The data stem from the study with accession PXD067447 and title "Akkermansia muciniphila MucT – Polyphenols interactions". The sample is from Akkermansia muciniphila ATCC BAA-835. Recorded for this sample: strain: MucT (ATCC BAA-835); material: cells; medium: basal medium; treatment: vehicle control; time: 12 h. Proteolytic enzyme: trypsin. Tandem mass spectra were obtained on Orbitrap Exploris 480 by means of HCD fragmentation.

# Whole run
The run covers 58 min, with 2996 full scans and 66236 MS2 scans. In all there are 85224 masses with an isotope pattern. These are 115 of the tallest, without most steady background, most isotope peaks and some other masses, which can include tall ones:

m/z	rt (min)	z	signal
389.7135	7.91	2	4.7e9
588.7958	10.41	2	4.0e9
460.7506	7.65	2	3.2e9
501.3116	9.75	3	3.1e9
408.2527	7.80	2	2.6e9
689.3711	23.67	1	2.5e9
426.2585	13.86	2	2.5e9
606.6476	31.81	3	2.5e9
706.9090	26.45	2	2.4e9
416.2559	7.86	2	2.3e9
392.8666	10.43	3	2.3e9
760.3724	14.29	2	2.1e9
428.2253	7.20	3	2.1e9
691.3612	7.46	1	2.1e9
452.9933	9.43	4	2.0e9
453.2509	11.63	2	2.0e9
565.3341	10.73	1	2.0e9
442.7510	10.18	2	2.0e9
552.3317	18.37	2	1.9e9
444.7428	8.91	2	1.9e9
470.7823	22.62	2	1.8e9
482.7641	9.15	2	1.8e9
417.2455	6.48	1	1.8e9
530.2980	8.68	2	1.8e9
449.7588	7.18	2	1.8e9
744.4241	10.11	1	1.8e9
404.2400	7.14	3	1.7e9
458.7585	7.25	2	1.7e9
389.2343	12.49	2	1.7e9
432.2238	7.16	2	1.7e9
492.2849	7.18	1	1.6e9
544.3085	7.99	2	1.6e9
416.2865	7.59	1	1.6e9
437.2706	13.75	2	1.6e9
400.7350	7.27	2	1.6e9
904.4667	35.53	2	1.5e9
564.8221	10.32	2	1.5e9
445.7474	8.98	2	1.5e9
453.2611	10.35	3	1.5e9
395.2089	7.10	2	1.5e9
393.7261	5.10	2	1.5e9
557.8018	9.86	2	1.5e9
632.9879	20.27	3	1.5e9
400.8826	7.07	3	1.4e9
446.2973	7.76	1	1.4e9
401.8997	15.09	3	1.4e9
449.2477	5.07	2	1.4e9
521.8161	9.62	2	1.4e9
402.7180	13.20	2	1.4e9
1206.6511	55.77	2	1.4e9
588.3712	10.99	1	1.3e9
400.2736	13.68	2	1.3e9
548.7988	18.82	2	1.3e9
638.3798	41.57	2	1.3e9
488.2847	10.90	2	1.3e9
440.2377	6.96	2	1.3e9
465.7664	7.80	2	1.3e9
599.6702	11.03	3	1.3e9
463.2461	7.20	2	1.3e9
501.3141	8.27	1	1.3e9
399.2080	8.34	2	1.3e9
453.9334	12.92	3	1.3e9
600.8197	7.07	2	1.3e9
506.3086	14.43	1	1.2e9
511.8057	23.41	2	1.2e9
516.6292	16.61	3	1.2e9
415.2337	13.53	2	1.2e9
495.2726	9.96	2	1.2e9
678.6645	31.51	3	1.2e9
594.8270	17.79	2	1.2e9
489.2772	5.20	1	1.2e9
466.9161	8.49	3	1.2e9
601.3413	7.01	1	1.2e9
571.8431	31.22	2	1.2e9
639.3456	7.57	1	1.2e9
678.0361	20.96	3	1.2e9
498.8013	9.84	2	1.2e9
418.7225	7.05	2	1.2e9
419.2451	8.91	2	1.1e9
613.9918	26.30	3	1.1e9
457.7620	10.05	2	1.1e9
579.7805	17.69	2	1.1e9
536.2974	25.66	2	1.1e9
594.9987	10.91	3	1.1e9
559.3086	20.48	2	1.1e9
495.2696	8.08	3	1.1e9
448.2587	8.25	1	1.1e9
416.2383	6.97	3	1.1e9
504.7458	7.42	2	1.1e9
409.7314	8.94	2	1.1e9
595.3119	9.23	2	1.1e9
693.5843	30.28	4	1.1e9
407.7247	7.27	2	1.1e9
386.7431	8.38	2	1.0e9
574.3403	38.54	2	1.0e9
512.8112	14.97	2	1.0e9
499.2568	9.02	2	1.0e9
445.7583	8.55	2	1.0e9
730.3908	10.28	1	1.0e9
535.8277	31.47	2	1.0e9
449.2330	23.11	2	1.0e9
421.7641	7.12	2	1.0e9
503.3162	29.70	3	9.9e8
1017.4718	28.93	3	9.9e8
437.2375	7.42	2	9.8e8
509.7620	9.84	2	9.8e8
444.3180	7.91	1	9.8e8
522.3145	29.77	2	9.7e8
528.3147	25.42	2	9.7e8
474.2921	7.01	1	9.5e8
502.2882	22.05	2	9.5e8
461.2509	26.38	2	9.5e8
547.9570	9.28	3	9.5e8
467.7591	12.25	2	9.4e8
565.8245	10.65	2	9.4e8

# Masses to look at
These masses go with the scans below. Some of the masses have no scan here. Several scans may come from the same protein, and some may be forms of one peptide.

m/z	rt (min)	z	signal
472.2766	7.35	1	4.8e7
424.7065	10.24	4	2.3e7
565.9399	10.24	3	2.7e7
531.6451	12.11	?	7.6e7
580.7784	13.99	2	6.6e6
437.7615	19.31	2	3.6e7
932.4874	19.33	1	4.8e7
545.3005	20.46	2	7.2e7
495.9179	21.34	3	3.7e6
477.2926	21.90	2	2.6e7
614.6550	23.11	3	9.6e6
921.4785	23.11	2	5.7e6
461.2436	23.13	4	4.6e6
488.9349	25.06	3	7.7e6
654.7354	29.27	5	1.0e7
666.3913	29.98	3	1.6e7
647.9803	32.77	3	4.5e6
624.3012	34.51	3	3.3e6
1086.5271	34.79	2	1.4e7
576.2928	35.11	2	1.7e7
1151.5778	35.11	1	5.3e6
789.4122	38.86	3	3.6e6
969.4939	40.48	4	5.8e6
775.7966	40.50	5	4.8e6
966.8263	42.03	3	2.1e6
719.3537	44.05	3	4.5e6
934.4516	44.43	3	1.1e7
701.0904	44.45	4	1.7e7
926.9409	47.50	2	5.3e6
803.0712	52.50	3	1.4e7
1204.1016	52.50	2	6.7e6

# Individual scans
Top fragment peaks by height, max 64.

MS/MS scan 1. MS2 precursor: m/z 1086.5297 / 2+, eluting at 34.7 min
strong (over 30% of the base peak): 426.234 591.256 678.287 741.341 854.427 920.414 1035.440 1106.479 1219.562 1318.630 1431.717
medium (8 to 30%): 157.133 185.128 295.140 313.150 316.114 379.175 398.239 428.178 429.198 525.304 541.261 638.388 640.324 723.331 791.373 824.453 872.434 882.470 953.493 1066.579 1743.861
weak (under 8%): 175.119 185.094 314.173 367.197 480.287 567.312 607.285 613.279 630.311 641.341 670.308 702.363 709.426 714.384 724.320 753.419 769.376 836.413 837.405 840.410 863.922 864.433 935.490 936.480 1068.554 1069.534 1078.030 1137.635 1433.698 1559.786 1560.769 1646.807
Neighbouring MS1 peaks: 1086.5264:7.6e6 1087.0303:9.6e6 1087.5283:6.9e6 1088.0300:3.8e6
Call: LAEDPSQIVLADEISPDTCR
P(correct): 0.99
Fragment matches: y12 at 1318.63; y11 at 1219.56; y10 at 1106.48; y6 at 678.29; y9 at 1035.44; y5 at 591.26; y13 at 1431.72; b8 at 854.43; b7 at 741.34; y8 at 920.41; PSQI internal at 426.23; PSQ internal at 313.15; b4 at 429.20; b9 at 953.49; b2 at 185.13; y7 at 791.37; y3 at 379.18; PSQIV internal at 525.30; y16 at 1743.86; y16++ at 872.43; a2 at 157.13; PSQIVL internal at 638.39; DPSQ internal at 428.18; PSQ-H2O internal at 295.14; b10 at 1066.58; b7-H2O at 723.33; AED internal at 316.11; b8-NH3 at 837.41; y14 at 1559.79; b8-H2O at 836.41; y15 at 1646.81; b6 at 613.28; b7-NH3 at 724.32; b3 at 314.17; y1 at 175.12; PS internal at 185.09; b9-H2O at 935.49; y16-NH3++ at 863.92

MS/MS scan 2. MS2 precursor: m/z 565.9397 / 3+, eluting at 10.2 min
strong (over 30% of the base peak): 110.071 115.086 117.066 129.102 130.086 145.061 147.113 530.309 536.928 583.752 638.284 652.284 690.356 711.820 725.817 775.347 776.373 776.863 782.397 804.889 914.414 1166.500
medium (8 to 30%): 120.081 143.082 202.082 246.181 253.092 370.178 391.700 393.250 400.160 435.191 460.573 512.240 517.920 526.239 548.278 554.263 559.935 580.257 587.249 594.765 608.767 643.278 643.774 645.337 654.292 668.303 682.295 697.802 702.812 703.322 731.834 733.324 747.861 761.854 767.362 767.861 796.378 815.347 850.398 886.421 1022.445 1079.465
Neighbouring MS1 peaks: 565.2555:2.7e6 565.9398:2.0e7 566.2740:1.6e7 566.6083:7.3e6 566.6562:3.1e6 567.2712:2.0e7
Call: SGGDNRPMVHDHFVK
P(correct): 0.99
Fragment matches: y13++ at 776.37; y14++ at 804.89; b12++ at 652.28; y1 at 147.11; b13++ at 725.82; y1-H2O at 129.10; b2 at 145.06; imm. H at 110.07; y1-NH3 at 130.09; b9 at 914.41; y11++ at 690.36; a2 at 117.07; y4 at 530.31; y6 at 782.40; b11++ at 583.75; y14+++ at 536.93; b14++ at 775.35; b11 at 1166.50; p-H2O+++ at 559.94; y5 at 645.34; imm. F at 120.08; y6++ at 391.70; b8 at 815.35; a9 at 886.42; y2 at 246.18; y3 at 393.25; PMVHD internal at 580.26; HD internal at 253.09; y13-NH3++ at 767.86; b6 at 587.25; y14-NH3++ at 796.38; DHF internal at 400.16; y13+++ at 517.92; y12++ at 747.86; b12-NH3++ at 643.77; b12-H2O++ at 643.28; b3 at 202.08; b10++ at 526.24

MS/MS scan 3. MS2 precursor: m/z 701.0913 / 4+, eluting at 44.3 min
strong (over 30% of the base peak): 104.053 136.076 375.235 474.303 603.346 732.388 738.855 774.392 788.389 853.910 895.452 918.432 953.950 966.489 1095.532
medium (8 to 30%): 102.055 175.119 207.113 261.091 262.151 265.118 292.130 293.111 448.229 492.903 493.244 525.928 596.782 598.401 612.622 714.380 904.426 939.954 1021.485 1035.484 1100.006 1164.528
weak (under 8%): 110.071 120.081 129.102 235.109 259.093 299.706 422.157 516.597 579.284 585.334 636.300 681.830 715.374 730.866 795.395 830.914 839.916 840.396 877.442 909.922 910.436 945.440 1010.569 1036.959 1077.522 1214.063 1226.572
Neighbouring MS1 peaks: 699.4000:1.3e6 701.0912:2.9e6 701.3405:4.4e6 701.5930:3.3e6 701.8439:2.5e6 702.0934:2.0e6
Call: MDKDRFRQDLGNVMEAYEEVLSR
P(correct): 0.99
Fragment matches: b15++ at 918.43; b16++ at 953.95; b13++ at 788.39; y6 at 732.39; imm. Y at 136.08; y5 at 603.35; b12++ at 738.86; y7 at 895.45; b14++ at 853.91; y4 at 474.30; y3 at 375.24; imm. M at 104.05; y8 at 966.49; y9 at 1095.53; y2 at 262.15; imm. E at 102.06; b17++ at 1035.48; b19++ at 1164.53; b18++ at 1100.01; b15+++ at 612.62; y6-H2O at 714.38; y1 at 175.12; YE internal at 293.11; b9++ at 596.78; AY-CO internal at 207.11; b13+++ at 525.93; b12+++ at 492.90; y7++ at 448.23; YE-CO internal at 265.12; ME internal at 261.09; imm. F at 120.08; b8 at 1077.52; b16+++ at 636.30; y5-H2O at 585.33; b16-NH3++ at 945.44; b11++ at 681.83; AY internal at 235.11; b20++ at 1214.06; YEE internal at 422.16; y7-H2O at 877.44; EE internal at 259.09; b15-NH3++ at 909.92; y10 at 1226.57

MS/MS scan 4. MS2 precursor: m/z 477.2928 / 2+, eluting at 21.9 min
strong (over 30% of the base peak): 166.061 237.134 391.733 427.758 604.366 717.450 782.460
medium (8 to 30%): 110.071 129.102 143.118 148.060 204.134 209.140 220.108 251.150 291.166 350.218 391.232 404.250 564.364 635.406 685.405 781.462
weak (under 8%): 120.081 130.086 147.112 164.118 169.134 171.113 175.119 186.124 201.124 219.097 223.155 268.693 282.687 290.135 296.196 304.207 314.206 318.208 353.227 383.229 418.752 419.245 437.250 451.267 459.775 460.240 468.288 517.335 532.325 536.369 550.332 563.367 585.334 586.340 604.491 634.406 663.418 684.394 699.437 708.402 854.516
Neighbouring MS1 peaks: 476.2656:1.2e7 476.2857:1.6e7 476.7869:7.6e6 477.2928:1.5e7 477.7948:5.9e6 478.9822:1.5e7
Call: VHLSILSGK
P(correct): 0.99
Fragment matches: y8++ at 427.76; y7 at 717.45; b2 at 237.13; y6 at 604.37; y3 at 291.17; imm. H at 110.07; b3 at 350.22; a2 at 209.14; y4 at 404.25; y1-H2O at 129.10; y2 at 204.13; HL internal at 251.15; y1 at 147.11; LSI-H2O internal at 296.20; b5-H2O at 532.33; LSI internal at 314.21; y8-H2O++ at 418.75; HL-CO internal at 223.16; b5 at 550.33; y8 at 854.52; y5 at 517.34; LS internal at 201.12; y1-NH3 at 130.09; b4 at 437.25; y7-H2O at 699.44; b6 at 663.42; p-H2O++ at 468.29; y2-H2O at 186.12; HLSI internal at 451.27

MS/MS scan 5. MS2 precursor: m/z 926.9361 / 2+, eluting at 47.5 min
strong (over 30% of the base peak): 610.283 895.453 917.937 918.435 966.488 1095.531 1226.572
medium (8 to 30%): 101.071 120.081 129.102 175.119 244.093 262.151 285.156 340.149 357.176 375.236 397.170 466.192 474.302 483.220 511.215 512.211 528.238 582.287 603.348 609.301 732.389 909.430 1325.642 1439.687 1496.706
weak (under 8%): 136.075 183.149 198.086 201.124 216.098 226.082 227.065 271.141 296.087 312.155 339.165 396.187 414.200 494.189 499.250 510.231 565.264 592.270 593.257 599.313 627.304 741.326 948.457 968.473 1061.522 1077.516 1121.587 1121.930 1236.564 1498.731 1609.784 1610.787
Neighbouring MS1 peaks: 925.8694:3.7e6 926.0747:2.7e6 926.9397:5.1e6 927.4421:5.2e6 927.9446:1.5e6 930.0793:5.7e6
Compared with scan 3, this peptide measures about 948.48 Da lighter. Shared peaks include scan 3's y3, y4, y5, y6, y7, y8, y9 and y10.
Call: QDLGNVMEAYEEVLSR
P(correct): 0.90
Fragment matches: y10 at 1226.57; y9 at 1095.53; p-NH3++ at 918.44; b6-NH3 at 610.28; y8 at 966.49; p-H2O++ at 917.94; y7 at 895.45; b2 at 244.09; b5-NH3 at 511.22; y11 at 1325.64; y13 at 1496.71; b3 at 357.18; y6 at 732.39; b3-NH3 at 340.15; y3 at 375.24; y5 at 603.35; y4 at 474.30; LGN internal at 285.16; b5 at 528.24; y2 at 262.15; a1 at 101.07; y12 at 1439.69; b4-NH3 at 397.17; b6-H2O at 609.30; y1 at 175.12; y14 M+1 at 1610.79; b2-H2O at 226.08; b6 at 627.30; b5-H2O at 510.23; y9-H2O at 1077.52; y14 at 1609.78; b7-NH3 at 741.33; GNV internal at 271.14; b2-NH3 at 227.07; b4 at 414.20; a2 at 216.10; b3-H2O at 339.17; imm. Y at 136.08; b4-H2O at 396.19; LS internal at 201.12; a6 at 599.31

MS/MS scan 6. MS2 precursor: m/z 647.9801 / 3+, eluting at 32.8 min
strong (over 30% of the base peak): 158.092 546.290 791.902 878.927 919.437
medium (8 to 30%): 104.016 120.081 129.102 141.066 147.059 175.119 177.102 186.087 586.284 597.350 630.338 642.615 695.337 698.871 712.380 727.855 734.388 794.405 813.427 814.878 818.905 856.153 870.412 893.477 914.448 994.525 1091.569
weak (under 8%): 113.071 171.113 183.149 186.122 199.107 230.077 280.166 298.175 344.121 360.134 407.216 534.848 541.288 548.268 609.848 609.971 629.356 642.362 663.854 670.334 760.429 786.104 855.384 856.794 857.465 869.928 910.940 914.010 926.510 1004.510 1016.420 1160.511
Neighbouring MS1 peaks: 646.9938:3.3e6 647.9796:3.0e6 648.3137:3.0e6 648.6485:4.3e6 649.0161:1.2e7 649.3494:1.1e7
Call: NAC[Propionamide]DAARQDLTDFFRK
P(correct): 0.90
Fragment matches: y14++ at 878.93; y13++ at 791.90; a2 at 158.09; y12++ at 734.39; y4 at 597.35; y6 at 813.43; y1-H2O at 129.10; imm. F at 120.08; y15++ at 914.45; b2 at 186.09; y5 at 712.38; y11++ at 698.87; y14-NH3++ at 870.41; y14+++ at 586.28; y7 at 926.51; b3 at 360.13; b9 at 1016.42; y14-H2O++ at 869.93; y6++ at 407.22

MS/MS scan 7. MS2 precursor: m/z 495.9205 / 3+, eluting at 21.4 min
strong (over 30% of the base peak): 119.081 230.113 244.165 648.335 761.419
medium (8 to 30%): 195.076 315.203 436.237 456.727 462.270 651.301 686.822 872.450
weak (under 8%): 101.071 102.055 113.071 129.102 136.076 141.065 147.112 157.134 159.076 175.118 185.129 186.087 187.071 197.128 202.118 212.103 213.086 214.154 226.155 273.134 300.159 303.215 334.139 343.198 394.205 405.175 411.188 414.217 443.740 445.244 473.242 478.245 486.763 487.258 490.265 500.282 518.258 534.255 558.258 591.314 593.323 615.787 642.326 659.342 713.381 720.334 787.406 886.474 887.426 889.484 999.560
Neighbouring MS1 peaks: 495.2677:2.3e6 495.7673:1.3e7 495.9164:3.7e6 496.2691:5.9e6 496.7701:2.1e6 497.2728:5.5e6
Call: GENWLVQSGPDKR
P(correct): 0.90
Fragment matches: a2 at 159.08; y6 at 659.34; y9++ at 500.28; b2 at 187.07; y7 at 787.41; y2 at 303.22; y8++ at 443.74; y8 at 886.47; y10++ at 593.32; imm. Q at 101.07; y1 at 175.12; y9 at 999.56; y7++ at 394.21; y6-NH3 at 642.33; imm. E at 102.06
Probably mixed in: TQLGEFAPK, 2+, precursor 495.77. Ions: y1 at 147.11; b2 at 230.11; y2 at 244.17; y3 at 315.20; b3 at 343.20; y4 at 462.27; y5 at 591.31; y6 at 648.34; y7 at 761.42

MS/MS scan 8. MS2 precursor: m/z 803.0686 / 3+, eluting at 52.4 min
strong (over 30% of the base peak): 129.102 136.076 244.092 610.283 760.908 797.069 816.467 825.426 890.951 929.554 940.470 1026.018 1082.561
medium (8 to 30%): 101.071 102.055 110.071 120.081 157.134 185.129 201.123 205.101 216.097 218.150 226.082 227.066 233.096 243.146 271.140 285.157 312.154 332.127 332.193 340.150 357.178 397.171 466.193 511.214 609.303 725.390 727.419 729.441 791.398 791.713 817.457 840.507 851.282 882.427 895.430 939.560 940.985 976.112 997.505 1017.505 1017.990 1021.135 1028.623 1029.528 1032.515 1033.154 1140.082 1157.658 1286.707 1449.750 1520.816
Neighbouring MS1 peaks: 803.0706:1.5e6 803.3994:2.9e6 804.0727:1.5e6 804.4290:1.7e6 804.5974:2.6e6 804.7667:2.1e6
Compared with scan 5, this peptide measures about 554.33 Da heavier. Recurring here: scan 5's b2 and b3. Shifted by that mass: that scan's y1 to 729.44 (y6 here), y2 to 816.47 (y7 here), y3 to 929.55 (y8 here), y4 to 1028.62 (y9 here), y5 to 1157.66 (y10 here).
Call: QDLGNVMEAYEEVLSRLQNKA
P(correct): 0.99
Fragment matches: y15++ at 890.95; p-H2O+++ at 797.07; y18++ at 1026.02; b2 at 244.09; y8 at 929.55; y19++ at 1082.56; b6-NH3 at 610.28; y14++ at 825.43; y7 at 816.47; imm. Y at 136.08; y13++ at 760.91; b5-NH3 at 511.21; y9 at 1028.62; y11 at 1286.71; b3-NH3 at 340.15; y10 at 1157.66; y17++ at 997.51; y12++ at 725.39; y18-NH3++ at 1017.51; b3 at 357.18; y20++ at 1140.08; b2-H2O at 226.08; b4-NH3 at 397.17; a1 at 101.07; LGN internal at 285.16; y3 at 332.19; y2-NH3 at 201.12; imm. E at 102.06; y15-NH3++ at 882.43; y2 at 218.15; b2-NH3 at 227.07; y6 at 729.44; a2 at 216.10; GNV internal at 271.14; NK internal at 243.15; b6-H2O at 609.30; y13 at 1520.82; MEA internal at 332.13

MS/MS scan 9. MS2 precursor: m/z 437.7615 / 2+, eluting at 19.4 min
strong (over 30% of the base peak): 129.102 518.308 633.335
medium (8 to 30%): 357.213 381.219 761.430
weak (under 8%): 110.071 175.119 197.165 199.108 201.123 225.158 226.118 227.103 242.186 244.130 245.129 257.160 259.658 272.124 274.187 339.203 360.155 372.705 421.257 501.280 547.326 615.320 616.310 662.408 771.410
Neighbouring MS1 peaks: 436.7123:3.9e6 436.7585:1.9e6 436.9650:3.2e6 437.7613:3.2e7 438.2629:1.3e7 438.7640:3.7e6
Call: IKDPFVR
P(correct): 0.99
Fragment matches: y4 at 518.31; y5 at 633.34; y6++ at 381.22; y6 at 761.43; b3 at 357.21; b2 at 242.19; y1 at 175.12; y6-NH3++ at 372.71; KD internal at 244.13; y5-NH3 at 616.31; y4-NH3 at 501.28; y4++ at 259.66; y3 at 421.26; y5-H2O at 615.32; PF internal at 245.13; y2 at 274.19; y2-NH3 at 257.16; b3-H2O at 339.20; DPF internal at 360.16; b2-NH3 at 225.16

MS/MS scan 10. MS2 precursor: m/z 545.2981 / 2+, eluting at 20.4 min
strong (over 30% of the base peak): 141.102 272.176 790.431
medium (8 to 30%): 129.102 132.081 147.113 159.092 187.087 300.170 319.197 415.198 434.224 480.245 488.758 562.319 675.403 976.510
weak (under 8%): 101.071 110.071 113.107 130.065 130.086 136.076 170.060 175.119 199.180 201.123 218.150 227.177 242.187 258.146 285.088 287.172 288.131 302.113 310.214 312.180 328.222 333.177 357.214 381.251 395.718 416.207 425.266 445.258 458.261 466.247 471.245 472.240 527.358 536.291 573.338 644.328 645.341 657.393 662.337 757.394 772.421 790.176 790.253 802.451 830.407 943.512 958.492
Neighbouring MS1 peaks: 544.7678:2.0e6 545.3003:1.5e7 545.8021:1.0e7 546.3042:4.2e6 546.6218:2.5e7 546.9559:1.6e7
Call: LWDIKTGEK
P(correct): 0.90
Fragment matches: y7 at 790.43; a2 at 272.18; y8 at 976.51; y8++ at 488.76; y6 at 675.40; y4 at 434.22; b2 at 300.17; y5 at 562.32; b3 at 415.20; y1-H2O at 129.10; imm. W at 159.09; y8-NH3++ at 480.25; y1 at 147.11; y7-H2O at 772.42; WD internal at 302.11; y3 at 333.18; y1-NH3 at 130.09; DIKT internal at 458.26; y2-H2O at 258.15; y7++ at 395.72; y6-H2O at 657.39; y8-H2O at 958.49; DIK internal at 357.21; IK internal at 242.19; KTG internal at 287.17; p-H2O++ at 536.29

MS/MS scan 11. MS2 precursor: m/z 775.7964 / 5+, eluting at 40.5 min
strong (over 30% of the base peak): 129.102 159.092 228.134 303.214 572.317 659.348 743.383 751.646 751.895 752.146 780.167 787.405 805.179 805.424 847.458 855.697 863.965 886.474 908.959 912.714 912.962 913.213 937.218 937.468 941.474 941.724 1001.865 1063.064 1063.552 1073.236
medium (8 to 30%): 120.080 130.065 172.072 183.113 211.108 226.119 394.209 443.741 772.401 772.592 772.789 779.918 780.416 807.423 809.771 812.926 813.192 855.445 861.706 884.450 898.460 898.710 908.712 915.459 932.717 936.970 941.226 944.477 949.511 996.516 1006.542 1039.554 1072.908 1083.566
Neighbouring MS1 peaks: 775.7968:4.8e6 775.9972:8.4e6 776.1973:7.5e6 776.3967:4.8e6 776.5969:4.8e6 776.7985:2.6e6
Relative to scan 7, the neutral mass is about 2389.21 Da heavier. The peaks in common include that scan's y2, y6, y7, y7++, y8 and y8++.
Call: INGGDGNMIGGRFNAYLNNGILKGENWLVQSGPDKR
P(correct): 0.90
Fragment matches: y7 at 787.41; y6 at 659.35; y8 at 886.47; y2 at 303.21; b2 at 228.13; imm. W at 159.09; y15++ at 863.97; y19++ at 1063.06; y27+++ at 1001.87; y5 at 572.32; y13++ at 743.38; y28+++ at 1039.55; y8++ at 443.74; b2-NH3 at 211.11; imm. F at 120.08; y14++ at 807.42; y15-NH3++ at 855.45; y7++ at 394.21

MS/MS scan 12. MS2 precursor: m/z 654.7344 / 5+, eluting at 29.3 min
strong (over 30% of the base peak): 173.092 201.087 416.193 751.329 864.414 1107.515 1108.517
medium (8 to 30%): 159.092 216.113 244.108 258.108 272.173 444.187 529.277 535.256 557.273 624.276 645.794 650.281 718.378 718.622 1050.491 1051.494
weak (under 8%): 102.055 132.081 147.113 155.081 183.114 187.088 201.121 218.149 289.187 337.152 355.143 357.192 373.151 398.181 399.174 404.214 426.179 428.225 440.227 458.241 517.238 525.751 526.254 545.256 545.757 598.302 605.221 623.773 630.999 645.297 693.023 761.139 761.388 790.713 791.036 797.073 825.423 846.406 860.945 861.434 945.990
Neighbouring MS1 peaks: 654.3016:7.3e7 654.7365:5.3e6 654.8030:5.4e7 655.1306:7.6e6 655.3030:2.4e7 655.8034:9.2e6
Call: EVGNPDRIPGSAWGIAHEFGHVNQVRPAMK
P(correct): 0.60
Fragment matches: b7-NH3 at 751.33; b8-NH3 at 864.41; imm. W at 159.09; a1 at 102.06; y1 at 147.11; a2 at 201.12; WGI internal at 357.19; y22+++ at 797.07; y15++ at 860.95; y17+++ at 631.00; y14++ at 825.42; y17++ at 945.99; y18+++ at 693.02

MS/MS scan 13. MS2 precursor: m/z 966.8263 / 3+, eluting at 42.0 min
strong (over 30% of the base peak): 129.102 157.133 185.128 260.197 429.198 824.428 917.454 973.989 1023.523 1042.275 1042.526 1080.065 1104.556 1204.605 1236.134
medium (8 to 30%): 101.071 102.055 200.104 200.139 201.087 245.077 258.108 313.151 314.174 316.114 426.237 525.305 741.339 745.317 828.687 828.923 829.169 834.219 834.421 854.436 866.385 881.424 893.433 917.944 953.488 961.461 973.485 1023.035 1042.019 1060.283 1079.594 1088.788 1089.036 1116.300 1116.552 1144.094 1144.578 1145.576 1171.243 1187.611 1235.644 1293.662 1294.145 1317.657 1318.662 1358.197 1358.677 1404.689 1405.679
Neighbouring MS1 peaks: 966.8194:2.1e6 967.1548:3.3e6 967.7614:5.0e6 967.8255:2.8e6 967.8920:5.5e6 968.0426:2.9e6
Call: LAEDPSQIVLADEISPDTC[Propionamide]RLWDIK
P(correct): 0.35
Fragment matches: b2 at 185.13; a2 at 157.13; y1-H2O at 129.10; y2 at 260.20; b4 at 429.20; y16++ M+1 at 973.99; PSQ internal at 313.15; AED internal at 316.11; y16++ at 973.49; y10 M+1 at 1318.66; b8 at 854.44; y17++ at 1023.04; imm. Q at 101.07; y10 at 1317.66; PSQI internal at 426.24; imm. E at 102.06; y21++ at 1235.64; y11 at 1404.69; b9 at 953.49; PSQIV internal at 525.31; b7 at 741.34; y14++ at 881.42; b3 at 314.17

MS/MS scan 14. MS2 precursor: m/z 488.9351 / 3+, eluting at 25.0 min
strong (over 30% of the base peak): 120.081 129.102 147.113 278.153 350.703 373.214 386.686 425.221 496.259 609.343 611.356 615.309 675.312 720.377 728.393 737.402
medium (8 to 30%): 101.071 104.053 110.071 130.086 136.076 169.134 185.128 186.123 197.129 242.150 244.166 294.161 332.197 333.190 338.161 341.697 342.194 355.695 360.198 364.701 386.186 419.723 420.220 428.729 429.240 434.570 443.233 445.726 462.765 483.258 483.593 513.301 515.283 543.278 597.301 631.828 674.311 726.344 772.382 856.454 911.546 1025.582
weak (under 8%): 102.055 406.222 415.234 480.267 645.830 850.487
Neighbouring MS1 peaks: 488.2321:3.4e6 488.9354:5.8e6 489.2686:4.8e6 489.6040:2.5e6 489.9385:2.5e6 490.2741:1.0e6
Call: GKKDGELQLAFMK
P(correct): 0.99
Fragment matches: y5 at 609.34; y1-H2O at 129.10; y4 at 496.26; y6-NH3 at 720.38; imm. F at 120.08; y2 at 278.15; y3 at 425.22; b6 at 615.31; y1 at 147.11; y6 at 737.40; b7 at 728.39; imm. M at 104.05; imm. Q at 101.07; y1-NH3 at 130.09; b7++ at 364.70; b8 at 856.45; LAF internal at 332.20; p-NH3+++ M+1 at 483.59; b8++ at 428.73; p-NH3+++ at 483.26; b2 at 186.12; LQ internal at 242.15; LA internal at 185.13; b6-H2O at 597.30; b8-H2O++ at 419.72; y11-NH3++ at 631.83; b7-H2O++ at 355.70; b8-NH3++ at 420.22; imm. E at 102.06; y7 at 850.49

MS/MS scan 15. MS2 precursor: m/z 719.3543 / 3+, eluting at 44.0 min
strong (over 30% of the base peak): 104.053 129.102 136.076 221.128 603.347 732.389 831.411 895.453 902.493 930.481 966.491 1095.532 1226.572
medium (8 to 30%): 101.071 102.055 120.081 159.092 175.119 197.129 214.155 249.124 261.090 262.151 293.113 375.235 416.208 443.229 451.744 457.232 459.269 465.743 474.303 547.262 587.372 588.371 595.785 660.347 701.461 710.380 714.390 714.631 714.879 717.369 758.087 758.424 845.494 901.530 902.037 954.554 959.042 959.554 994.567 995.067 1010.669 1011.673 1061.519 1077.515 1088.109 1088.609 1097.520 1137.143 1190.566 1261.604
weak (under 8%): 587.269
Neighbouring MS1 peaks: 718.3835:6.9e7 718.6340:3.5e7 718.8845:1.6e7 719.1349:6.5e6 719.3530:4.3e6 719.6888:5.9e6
Relative to scan 5, the neutral mass is about 303.18 Da heavier. Recurring here: that scan's y3, y4, y5, y6, y7, y8, y9 and y10. Shifted by that mass: that scan's b2 to 547.26 (b4 here), b3 to 660.35 (b5 here), b4 to 717.37 (b6 here), b5 to 831.41 (b7 here), b6 to 930.48 (b8 here).
Call: FRQDLGNVMEAYEEVLSR
P(correct): 0.99
Fragment matches: b7 at 831.41; y7 at 895.45; b8 at 930.48; y6 at 732.39; y9 at 1095.53; y8 at 966.49; y5 at 603.35; imm. Y at 136.08; y10 at 1226.57; imm. M at 104.05; b8++ at 465.74; y4 at 474.30; y3 at 375.24; b11 at 1261.60; y2 at 262.15; b9 at 1061.52; ME internal at 261.09; b7++ at 416.21; imm. E at 102.06; imm. F at 120.08; b10 at 1190.57; b6 at 717.37; y1 at 175.12; y9-H2O at 1077.52; b4 at 547.26; b8-NH3++ at 457.23; YE internal at 293.11; b5 at 660.35; b10++ at 595.79; imm. Q at 101.07; b10-NH3++ at 587.27

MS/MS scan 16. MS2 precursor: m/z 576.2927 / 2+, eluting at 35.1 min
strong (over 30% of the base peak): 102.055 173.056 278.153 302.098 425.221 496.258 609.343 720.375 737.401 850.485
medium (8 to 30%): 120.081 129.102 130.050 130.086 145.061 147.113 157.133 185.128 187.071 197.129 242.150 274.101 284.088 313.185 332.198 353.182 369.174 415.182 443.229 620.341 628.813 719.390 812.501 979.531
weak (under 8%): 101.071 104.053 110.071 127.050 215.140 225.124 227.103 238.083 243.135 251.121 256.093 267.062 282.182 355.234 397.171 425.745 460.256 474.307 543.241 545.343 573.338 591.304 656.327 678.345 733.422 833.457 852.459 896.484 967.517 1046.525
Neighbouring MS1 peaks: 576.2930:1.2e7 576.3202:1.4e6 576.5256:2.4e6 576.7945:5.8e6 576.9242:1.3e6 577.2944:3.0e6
Against scan 14, this peptide measures about 313.21 Da lighter. The peaks in common include that scan's y1, y2, y3, y4, y5, y6 and y7. Shifted by that mass: scan 14's b6 to 302.10 (b3 here), b7 to 415.18 (b4 here), b8 to 543.24 (b5 here).
Call: DGELQLAFMK
P(correct): 0.99
Fragment matches: b3 at 302.10; y7 at 850.49; y5 at 609.34; y6 at 737.40; y4 at 496.26; y6-NH3 at 720.38; imm. E at 102.06; y3 at 425.22; b2 at 173.06; y2 at 278.15; y1 at 147.11; LQ internal at 242.15; a2 at 145.06; b3-H2O at 284.09; GE internal at 187.07; y1-H2O at 129.10; imm. F at 120.08; a3 at 274.10; b4 at 415.18; LA-CO internal at 157.13; y1-NH3 at 130.09; LA internal at 185.13; LAF internal at 332.20; QLA internal at 313.19; y8 at 979.53; QLAF internal at 460.26; b4-H2O at 397.17; EL-H2O internal at 225.12; y7-NH3 at 833.46; EL internal at 243.14; imm. Q at 101.07; y7++ at 425.75; LQL internal at 355.23; imm. M at 104.05; b5 at 543.24; b6 at 656.33; EL-CO internal at 215.14

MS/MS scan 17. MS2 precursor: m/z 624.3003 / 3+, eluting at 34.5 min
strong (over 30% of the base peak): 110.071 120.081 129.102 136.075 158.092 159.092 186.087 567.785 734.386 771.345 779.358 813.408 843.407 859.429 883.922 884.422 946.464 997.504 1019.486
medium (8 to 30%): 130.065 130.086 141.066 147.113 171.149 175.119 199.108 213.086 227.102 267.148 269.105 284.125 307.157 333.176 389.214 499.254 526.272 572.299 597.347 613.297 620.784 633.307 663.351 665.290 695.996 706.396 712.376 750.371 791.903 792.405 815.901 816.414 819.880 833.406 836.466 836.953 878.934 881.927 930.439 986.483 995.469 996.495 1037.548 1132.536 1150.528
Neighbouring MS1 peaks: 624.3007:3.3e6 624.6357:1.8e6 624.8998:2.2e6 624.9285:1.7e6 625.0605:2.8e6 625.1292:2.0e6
Compared with scan 6, this peptide measures about 71.04 Da lighter. The peaks in common include that scan's b2, y4, y5, y12++ and y13++. Moved by the same mass, divided by the ion's charge: scan 6's y11++ to 663.35 (y10++ here), y14++ to 843.41, y15++ to 878.93.
Call: NACDAARQDLTDFFRK
P(correct): 0.99
Fragment matches: y14++ at 843.41; imm. F at 120.08; y1-H2O at 129.10; y12++ at 734.39; a2 at 158.09; b2 at 186.09; y13++ M+1 at 792.41; y5 at 712.38; y4 at 597.35; y1 at 147.11; y13++ at 791.90; y15++ at 878.93; y1-NH3 at 130.09; y10++ at 663.35
Probably mixed in: TLREYAPDWVMHLAAESHVDR, 4+, precursor 624.81. Ions: y1 at 175.12; y3 at 389.21; y4 at 526.27; y8 at 884.42; b8 at 946.46; y9 at 997.50; b9 at 1132.54

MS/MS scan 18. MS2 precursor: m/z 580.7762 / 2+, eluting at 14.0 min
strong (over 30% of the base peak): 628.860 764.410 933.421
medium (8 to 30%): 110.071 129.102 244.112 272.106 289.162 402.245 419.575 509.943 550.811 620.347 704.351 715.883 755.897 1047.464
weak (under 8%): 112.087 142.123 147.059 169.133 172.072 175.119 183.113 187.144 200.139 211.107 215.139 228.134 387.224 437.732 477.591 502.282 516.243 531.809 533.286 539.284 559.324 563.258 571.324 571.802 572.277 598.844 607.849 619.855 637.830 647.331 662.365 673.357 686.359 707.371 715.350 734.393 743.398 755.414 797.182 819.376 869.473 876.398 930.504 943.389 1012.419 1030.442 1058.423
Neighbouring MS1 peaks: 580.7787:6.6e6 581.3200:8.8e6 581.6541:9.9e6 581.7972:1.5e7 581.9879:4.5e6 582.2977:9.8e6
Call: INGGDGNMIGGR
P(correct): 0.99
Fragment matches: y10 at 933.42; y7 at 704.35; y11 at 1047.46; y3 at 289.16; y4 at 402.25; y9 at 876.40; y8 at 819.38; y5 at 533.29; b2 at 228.13; y11-NH3 at 1030.44; y1 at 175.12; b2-NH3 at 211.11; y6 at 647.33; a2 at 200.14; imm. R-NH3 at 112.09

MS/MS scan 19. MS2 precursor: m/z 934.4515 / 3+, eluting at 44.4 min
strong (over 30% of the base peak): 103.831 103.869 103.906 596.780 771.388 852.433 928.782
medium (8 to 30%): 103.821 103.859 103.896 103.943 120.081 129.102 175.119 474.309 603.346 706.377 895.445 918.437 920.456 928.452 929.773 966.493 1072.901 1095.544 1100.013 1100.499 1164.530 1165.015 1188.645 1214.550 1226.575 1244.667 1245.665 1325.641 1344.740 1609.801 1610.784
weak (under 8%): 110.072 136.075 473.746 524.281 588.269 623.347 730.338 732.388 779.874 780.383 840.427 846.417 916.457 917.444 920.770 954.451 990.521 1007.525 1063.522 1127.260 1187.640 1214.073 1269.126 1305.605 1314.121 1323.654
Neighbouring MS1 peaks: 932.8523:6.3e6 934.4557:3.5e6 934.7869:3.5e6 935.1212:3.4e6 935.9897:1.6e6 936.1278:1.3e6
Same neutral mass as scan 3, at another charge and at about the same time. Recurring here: scan 3's y1, y4, y5, y6, y7, y8, y9 and y10.
Call: MDKDRFRQDLGNVMEAYEEVLSR
P(correct): 0.99
Fragment matches: y21+++ at 852.43; b9++ at 596.78; p-NH3+++ at 928.78; p-H2O+++ at 928.45; y1 at 175.12; y10 at 1226.58; b19++ at 1164.53; y8 at 966.49; b15++ at 918.44; y14 at 1609.80; y9 at 1095.54; imm. F at 120.08; y4 at 474.31; y7 at 895.45; y5 at 603.35; b18++ at 1100.01; y11 at 1325.64; b12-NH3++ at 730.34; imm. Y at 136.08; y21-H2O++ at 1269.13; b13-NH3++ at 779.87; y6 at 732.39; b9-NH3++ at 588.27; b20++ at 1214.07; b22++ at 1314.12; b22-NH3++ at 1305.61

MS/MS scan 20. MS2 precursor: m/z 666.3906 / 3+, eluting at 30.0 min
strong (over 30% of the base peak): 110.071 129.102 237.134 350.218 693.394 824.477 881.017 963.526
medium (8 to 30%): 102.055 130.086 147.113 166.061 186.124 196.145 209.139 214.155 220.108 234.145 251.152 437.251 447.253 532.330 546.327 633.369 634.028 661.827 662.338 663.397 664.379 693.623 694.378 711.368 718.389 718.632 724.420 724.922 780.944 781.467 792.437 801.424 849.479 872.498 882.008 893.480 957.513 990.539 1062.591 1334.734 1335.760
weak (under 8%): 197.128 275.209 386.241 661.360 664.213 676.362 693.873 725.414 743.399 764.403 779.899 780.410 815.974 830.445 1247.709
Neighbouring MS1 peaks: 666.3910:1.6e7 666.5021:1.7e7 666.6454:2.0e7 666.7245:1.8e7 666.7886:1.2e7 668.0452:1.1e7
Compared with scan 4, the neutral mass is about 1043.58 Da heavier. Shared peaks include scan 4's b2, b3, b4 and y1. Moved by the same mass: that scan's y2 to 1247.71 (y13 here), y3 to 1334.73 (y14 here).
Call: VHLSILSGKVNGVFVGGVSK
P(correct): 0.99
Fragment matches: b2 at 237.13; y1-H2O at 129.10; imm. H at 110.07; y18++ at 881.02; b3 at 350.22; y17++ at 824.48; y7 at 693.39; y10 at 963.53; y19+++ at 633.37; y5 at 447.25; y2 at 234.15; a2 at 209.14; y9 at 849.48; y11 at 1062.59; y1 at 147.11; y15++ M+1 at 724.92; y15++ at 724.42; b5-H2O at 532.33; y6 at 546.33; y1-NH3 at 130.09; GK internal at 186.12; y14 at 1334.73; b4 at 437.25; HL internal at 251.15; y18-NH3++ at 872.50; LSGK internal at 386.24; y13 at 1247.71; y7-NH3 at 676.36

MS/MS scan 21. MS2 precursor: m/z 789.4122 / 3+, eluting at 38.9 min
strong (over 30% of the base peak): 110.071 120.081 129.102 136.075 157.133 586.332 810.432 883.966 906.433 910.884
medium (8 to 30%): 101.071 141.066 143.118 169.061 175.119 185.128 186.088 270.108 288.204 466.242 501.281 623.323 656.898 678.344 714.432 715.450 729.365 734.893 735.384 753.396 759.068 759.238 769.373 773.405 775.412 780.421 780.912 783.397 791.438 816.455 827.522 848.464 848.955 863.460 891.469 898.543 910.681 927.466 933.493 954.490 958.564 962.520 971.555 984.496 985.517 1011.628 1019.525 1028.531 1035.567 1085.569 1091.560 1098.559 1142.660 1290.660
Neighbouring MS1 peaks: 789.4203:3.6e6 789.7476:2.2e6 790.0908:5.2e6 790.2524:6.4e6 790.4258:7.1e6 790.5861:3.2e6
Call: ALDSNVFTNDFMLALKPNVTR
P(correct): 0.50
Next best: ALDSNVFANEYMLALKPNVTR (0.40)
The fragments do not clearly separate these candidates.
Fragment matches (best match): y15++ at 883.97; y5 at 586.33; a2 at 157.13; imm. F at 120.08; y14++ at 810.43; y1 at 175.12; y8 at 898.54; y19++ at 1091.56; y16++ at 933.49; y7 at 827.52; y6 at 714.43; b2 at 185.13; p-H2O+++ at 783.40; y10 at 1142.66; b7-H2O at 729.37; y9 at 1011.63

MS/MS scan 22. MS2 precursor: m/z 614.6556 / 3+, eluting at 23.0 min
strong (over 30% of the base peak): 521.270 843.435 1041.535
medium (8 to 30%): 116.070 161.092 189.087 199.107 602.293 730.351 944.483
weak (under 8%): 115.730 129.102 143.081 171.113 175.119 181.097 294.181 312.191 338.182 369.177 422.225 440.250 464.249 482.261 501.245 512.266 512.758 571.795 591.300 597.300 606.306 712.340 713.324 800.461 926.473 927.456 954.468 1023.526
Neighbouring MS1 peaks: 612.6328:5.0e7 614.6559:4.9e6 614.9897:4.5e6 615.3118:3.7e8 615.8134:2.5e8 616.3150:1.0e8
Call: DGGHSSYPLKEGVNIIR
P(correct): 0.60
Fragment matches: y1 at 175.12; b14-H2O++ at 712.34; y7 at 800.46
Probably mixed in: STPTLQTYYR, 2+, precursor 615.31. Ions: b2 at 189.09; y2 at 338.18; y3 at 501.25; y4 at 602.29; y5 at 730.35; y6 at 843.44; y7 at 944.48; y8 at 1041.54

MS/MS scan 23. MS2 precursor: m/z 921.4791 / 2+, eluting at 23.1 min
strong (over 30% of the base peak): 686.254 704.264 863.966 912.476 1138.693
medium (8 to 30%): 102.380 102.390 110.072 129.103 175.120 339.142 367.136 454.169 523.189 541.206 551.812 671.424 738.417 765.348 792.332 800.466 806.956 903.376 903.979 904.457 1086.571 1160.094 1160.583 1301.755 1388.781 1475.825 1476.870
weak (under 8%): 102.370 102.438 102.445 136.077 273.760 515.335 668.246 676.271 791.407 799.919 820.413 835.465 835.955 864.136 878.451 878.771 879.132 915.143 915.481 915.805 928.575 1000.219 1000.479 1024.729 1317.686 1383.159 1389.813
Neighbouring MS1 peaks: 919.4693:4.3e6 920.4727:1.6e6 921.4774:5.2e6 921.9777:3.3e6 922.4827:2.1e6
Call: DGGHSSYPLKEGVNIIR
P(correct): 0.99
Fragment matches: y10 at 1138.69; p-H2O++ at 912.48; y16++ at 863.97; b7 at 704.26; b7-H2O at 686.25; b4 at 367.14; y12 at 1388.78; y11 at 1301.76; y13 at 1475.83; b5 at 454.17; b6-H2O at 523.19; y1 at 175.12; imm. H at 110.07; y14++ at 806.96; b6 at 541.21; y6 at 671.42; a4 at 339.14; y7 at 800.47; y13++ at 738.42; y8 at 928.58; a7 at 676.27; y15++ at 835.47; imm. Y at 136.08; y4 at 515.34

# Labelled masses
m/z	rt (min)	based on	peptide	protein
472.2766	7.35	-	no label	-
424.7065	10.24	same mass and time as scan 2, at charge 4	SGGDNRPMVHDHFVK	Putative lipoprotein (B2UP41)
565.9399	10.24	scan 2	SGGDNRPMVHDHFVK	Putative lipoprotein (B2UP41)
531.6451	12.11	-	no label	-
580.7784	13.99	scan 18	INGGDGNMIGGR	Putative lipoprotein (B2UP41)
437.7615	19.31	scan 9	IKDPFVR	Putative lipoprotein (B2UP41)
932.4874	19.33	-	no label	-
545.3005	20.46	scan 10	LWDIKTGEK	purC
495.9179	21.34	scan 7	GENWLVQSGPDKR	Putative lipoprotein (B2UP41)
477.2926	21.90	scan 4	VHLSILSGK	Putative lipoprotein (B2UP41)
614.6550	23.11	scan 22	DGGHSSYPLKEGVNIIR (uncertain)	Putative lipoprotein (B2UP41), if the peptide is right
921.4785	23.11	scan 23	DGGHSSYPLKEGVNIIR	Putative lipoprotein (B2UP41)
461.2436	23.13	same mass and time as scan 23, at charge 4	DGGHSSYPLKEGVNIIR	Putative lipoprotein (B2UP41)
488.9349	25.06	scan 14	GKKDGELQLAFMK	Putative lipoprotein (B2UP41)
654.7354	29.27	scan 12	EVGNPDRIPGSAWGIAHEFGHVNQVRPAMK (uncertain)	Putative lipoprotein (B2UP41), if the peptide is right
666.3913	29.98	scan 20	VHLSILSGKVNGVFVGGVSK	Putative lipoprotein (B2UP41)
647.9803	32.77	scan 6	NAC[Propionamide]DAARQDLTDFFRK	Putative lipoprotein (B2UP41)
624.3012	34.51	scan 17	NACDAARQDLTDFFRK	Putative lipoprotein (B2UP41)
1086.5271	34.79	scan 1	LAEDPSQIVLADEISPDTCR	purC
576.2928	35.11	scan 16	DGELQLAFMK	Putative lipoprotein (B2UP41)
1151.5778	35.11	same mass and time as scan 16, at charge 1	DGELQLAFMK	Putative lipoprotein (B2UP41)
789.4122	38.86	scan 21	ALDSNVFTNDFMLALKPNVTR (uncertain)	-
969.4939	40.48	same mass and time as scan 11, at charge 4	INGGDGNMIGGRFNAYLNNGILKGENWLVQSGPDKR	Putative lipoprotein (B2UP41)
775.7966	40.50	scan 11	INGGDGNMIGGRFNAYLNNGILKGENWLVQSGPDKR	Putative lipoprotein (B2UP41)
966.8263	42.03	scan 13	LAEDPSQIVLADEISPDTC[Propionamide]RLWDIK (only a guess)	purC, if the peptide is right
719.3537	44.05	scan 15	FRQDLGNVMEAYEEVLSR	purC
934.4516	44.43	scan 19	MDKDRFRQDLGNVMEAYEEVLSR	purC
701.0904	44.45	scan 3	MDKDRFRQDLGNVMEAYEEVLSR	purC
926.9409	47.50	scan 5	QDLGNVMEAYEEVLSR	purC
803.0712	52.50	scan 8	QDLGNVMEAYEEVLSRLQNKA	purC
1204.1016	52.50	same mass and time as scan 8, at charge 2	QDLGNVMEAYEEVLSRLQNKA	purC

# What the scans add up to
- Scans 1, 3, 5, 8, 10, 15 and 19: 6 peptides of Phosphoribosylaminoimidazole-succinocarboxamide synthase (purC, B2UP00). These scans cover residues 180-236 of its 236 residues. Scan 13 may belong here too.
- Scans 2, 4, 6, 7, 9, 11, 14, 16, 17, 18, 20 and 23: 11 peptides of Putative lipoprotein (Amuc_2001, B2UP41). These scans cover residues 124-130, 207-223, 245-264, 422-472 and 508-536 of its 679 residues. Scans 12 and 22 may belong here too.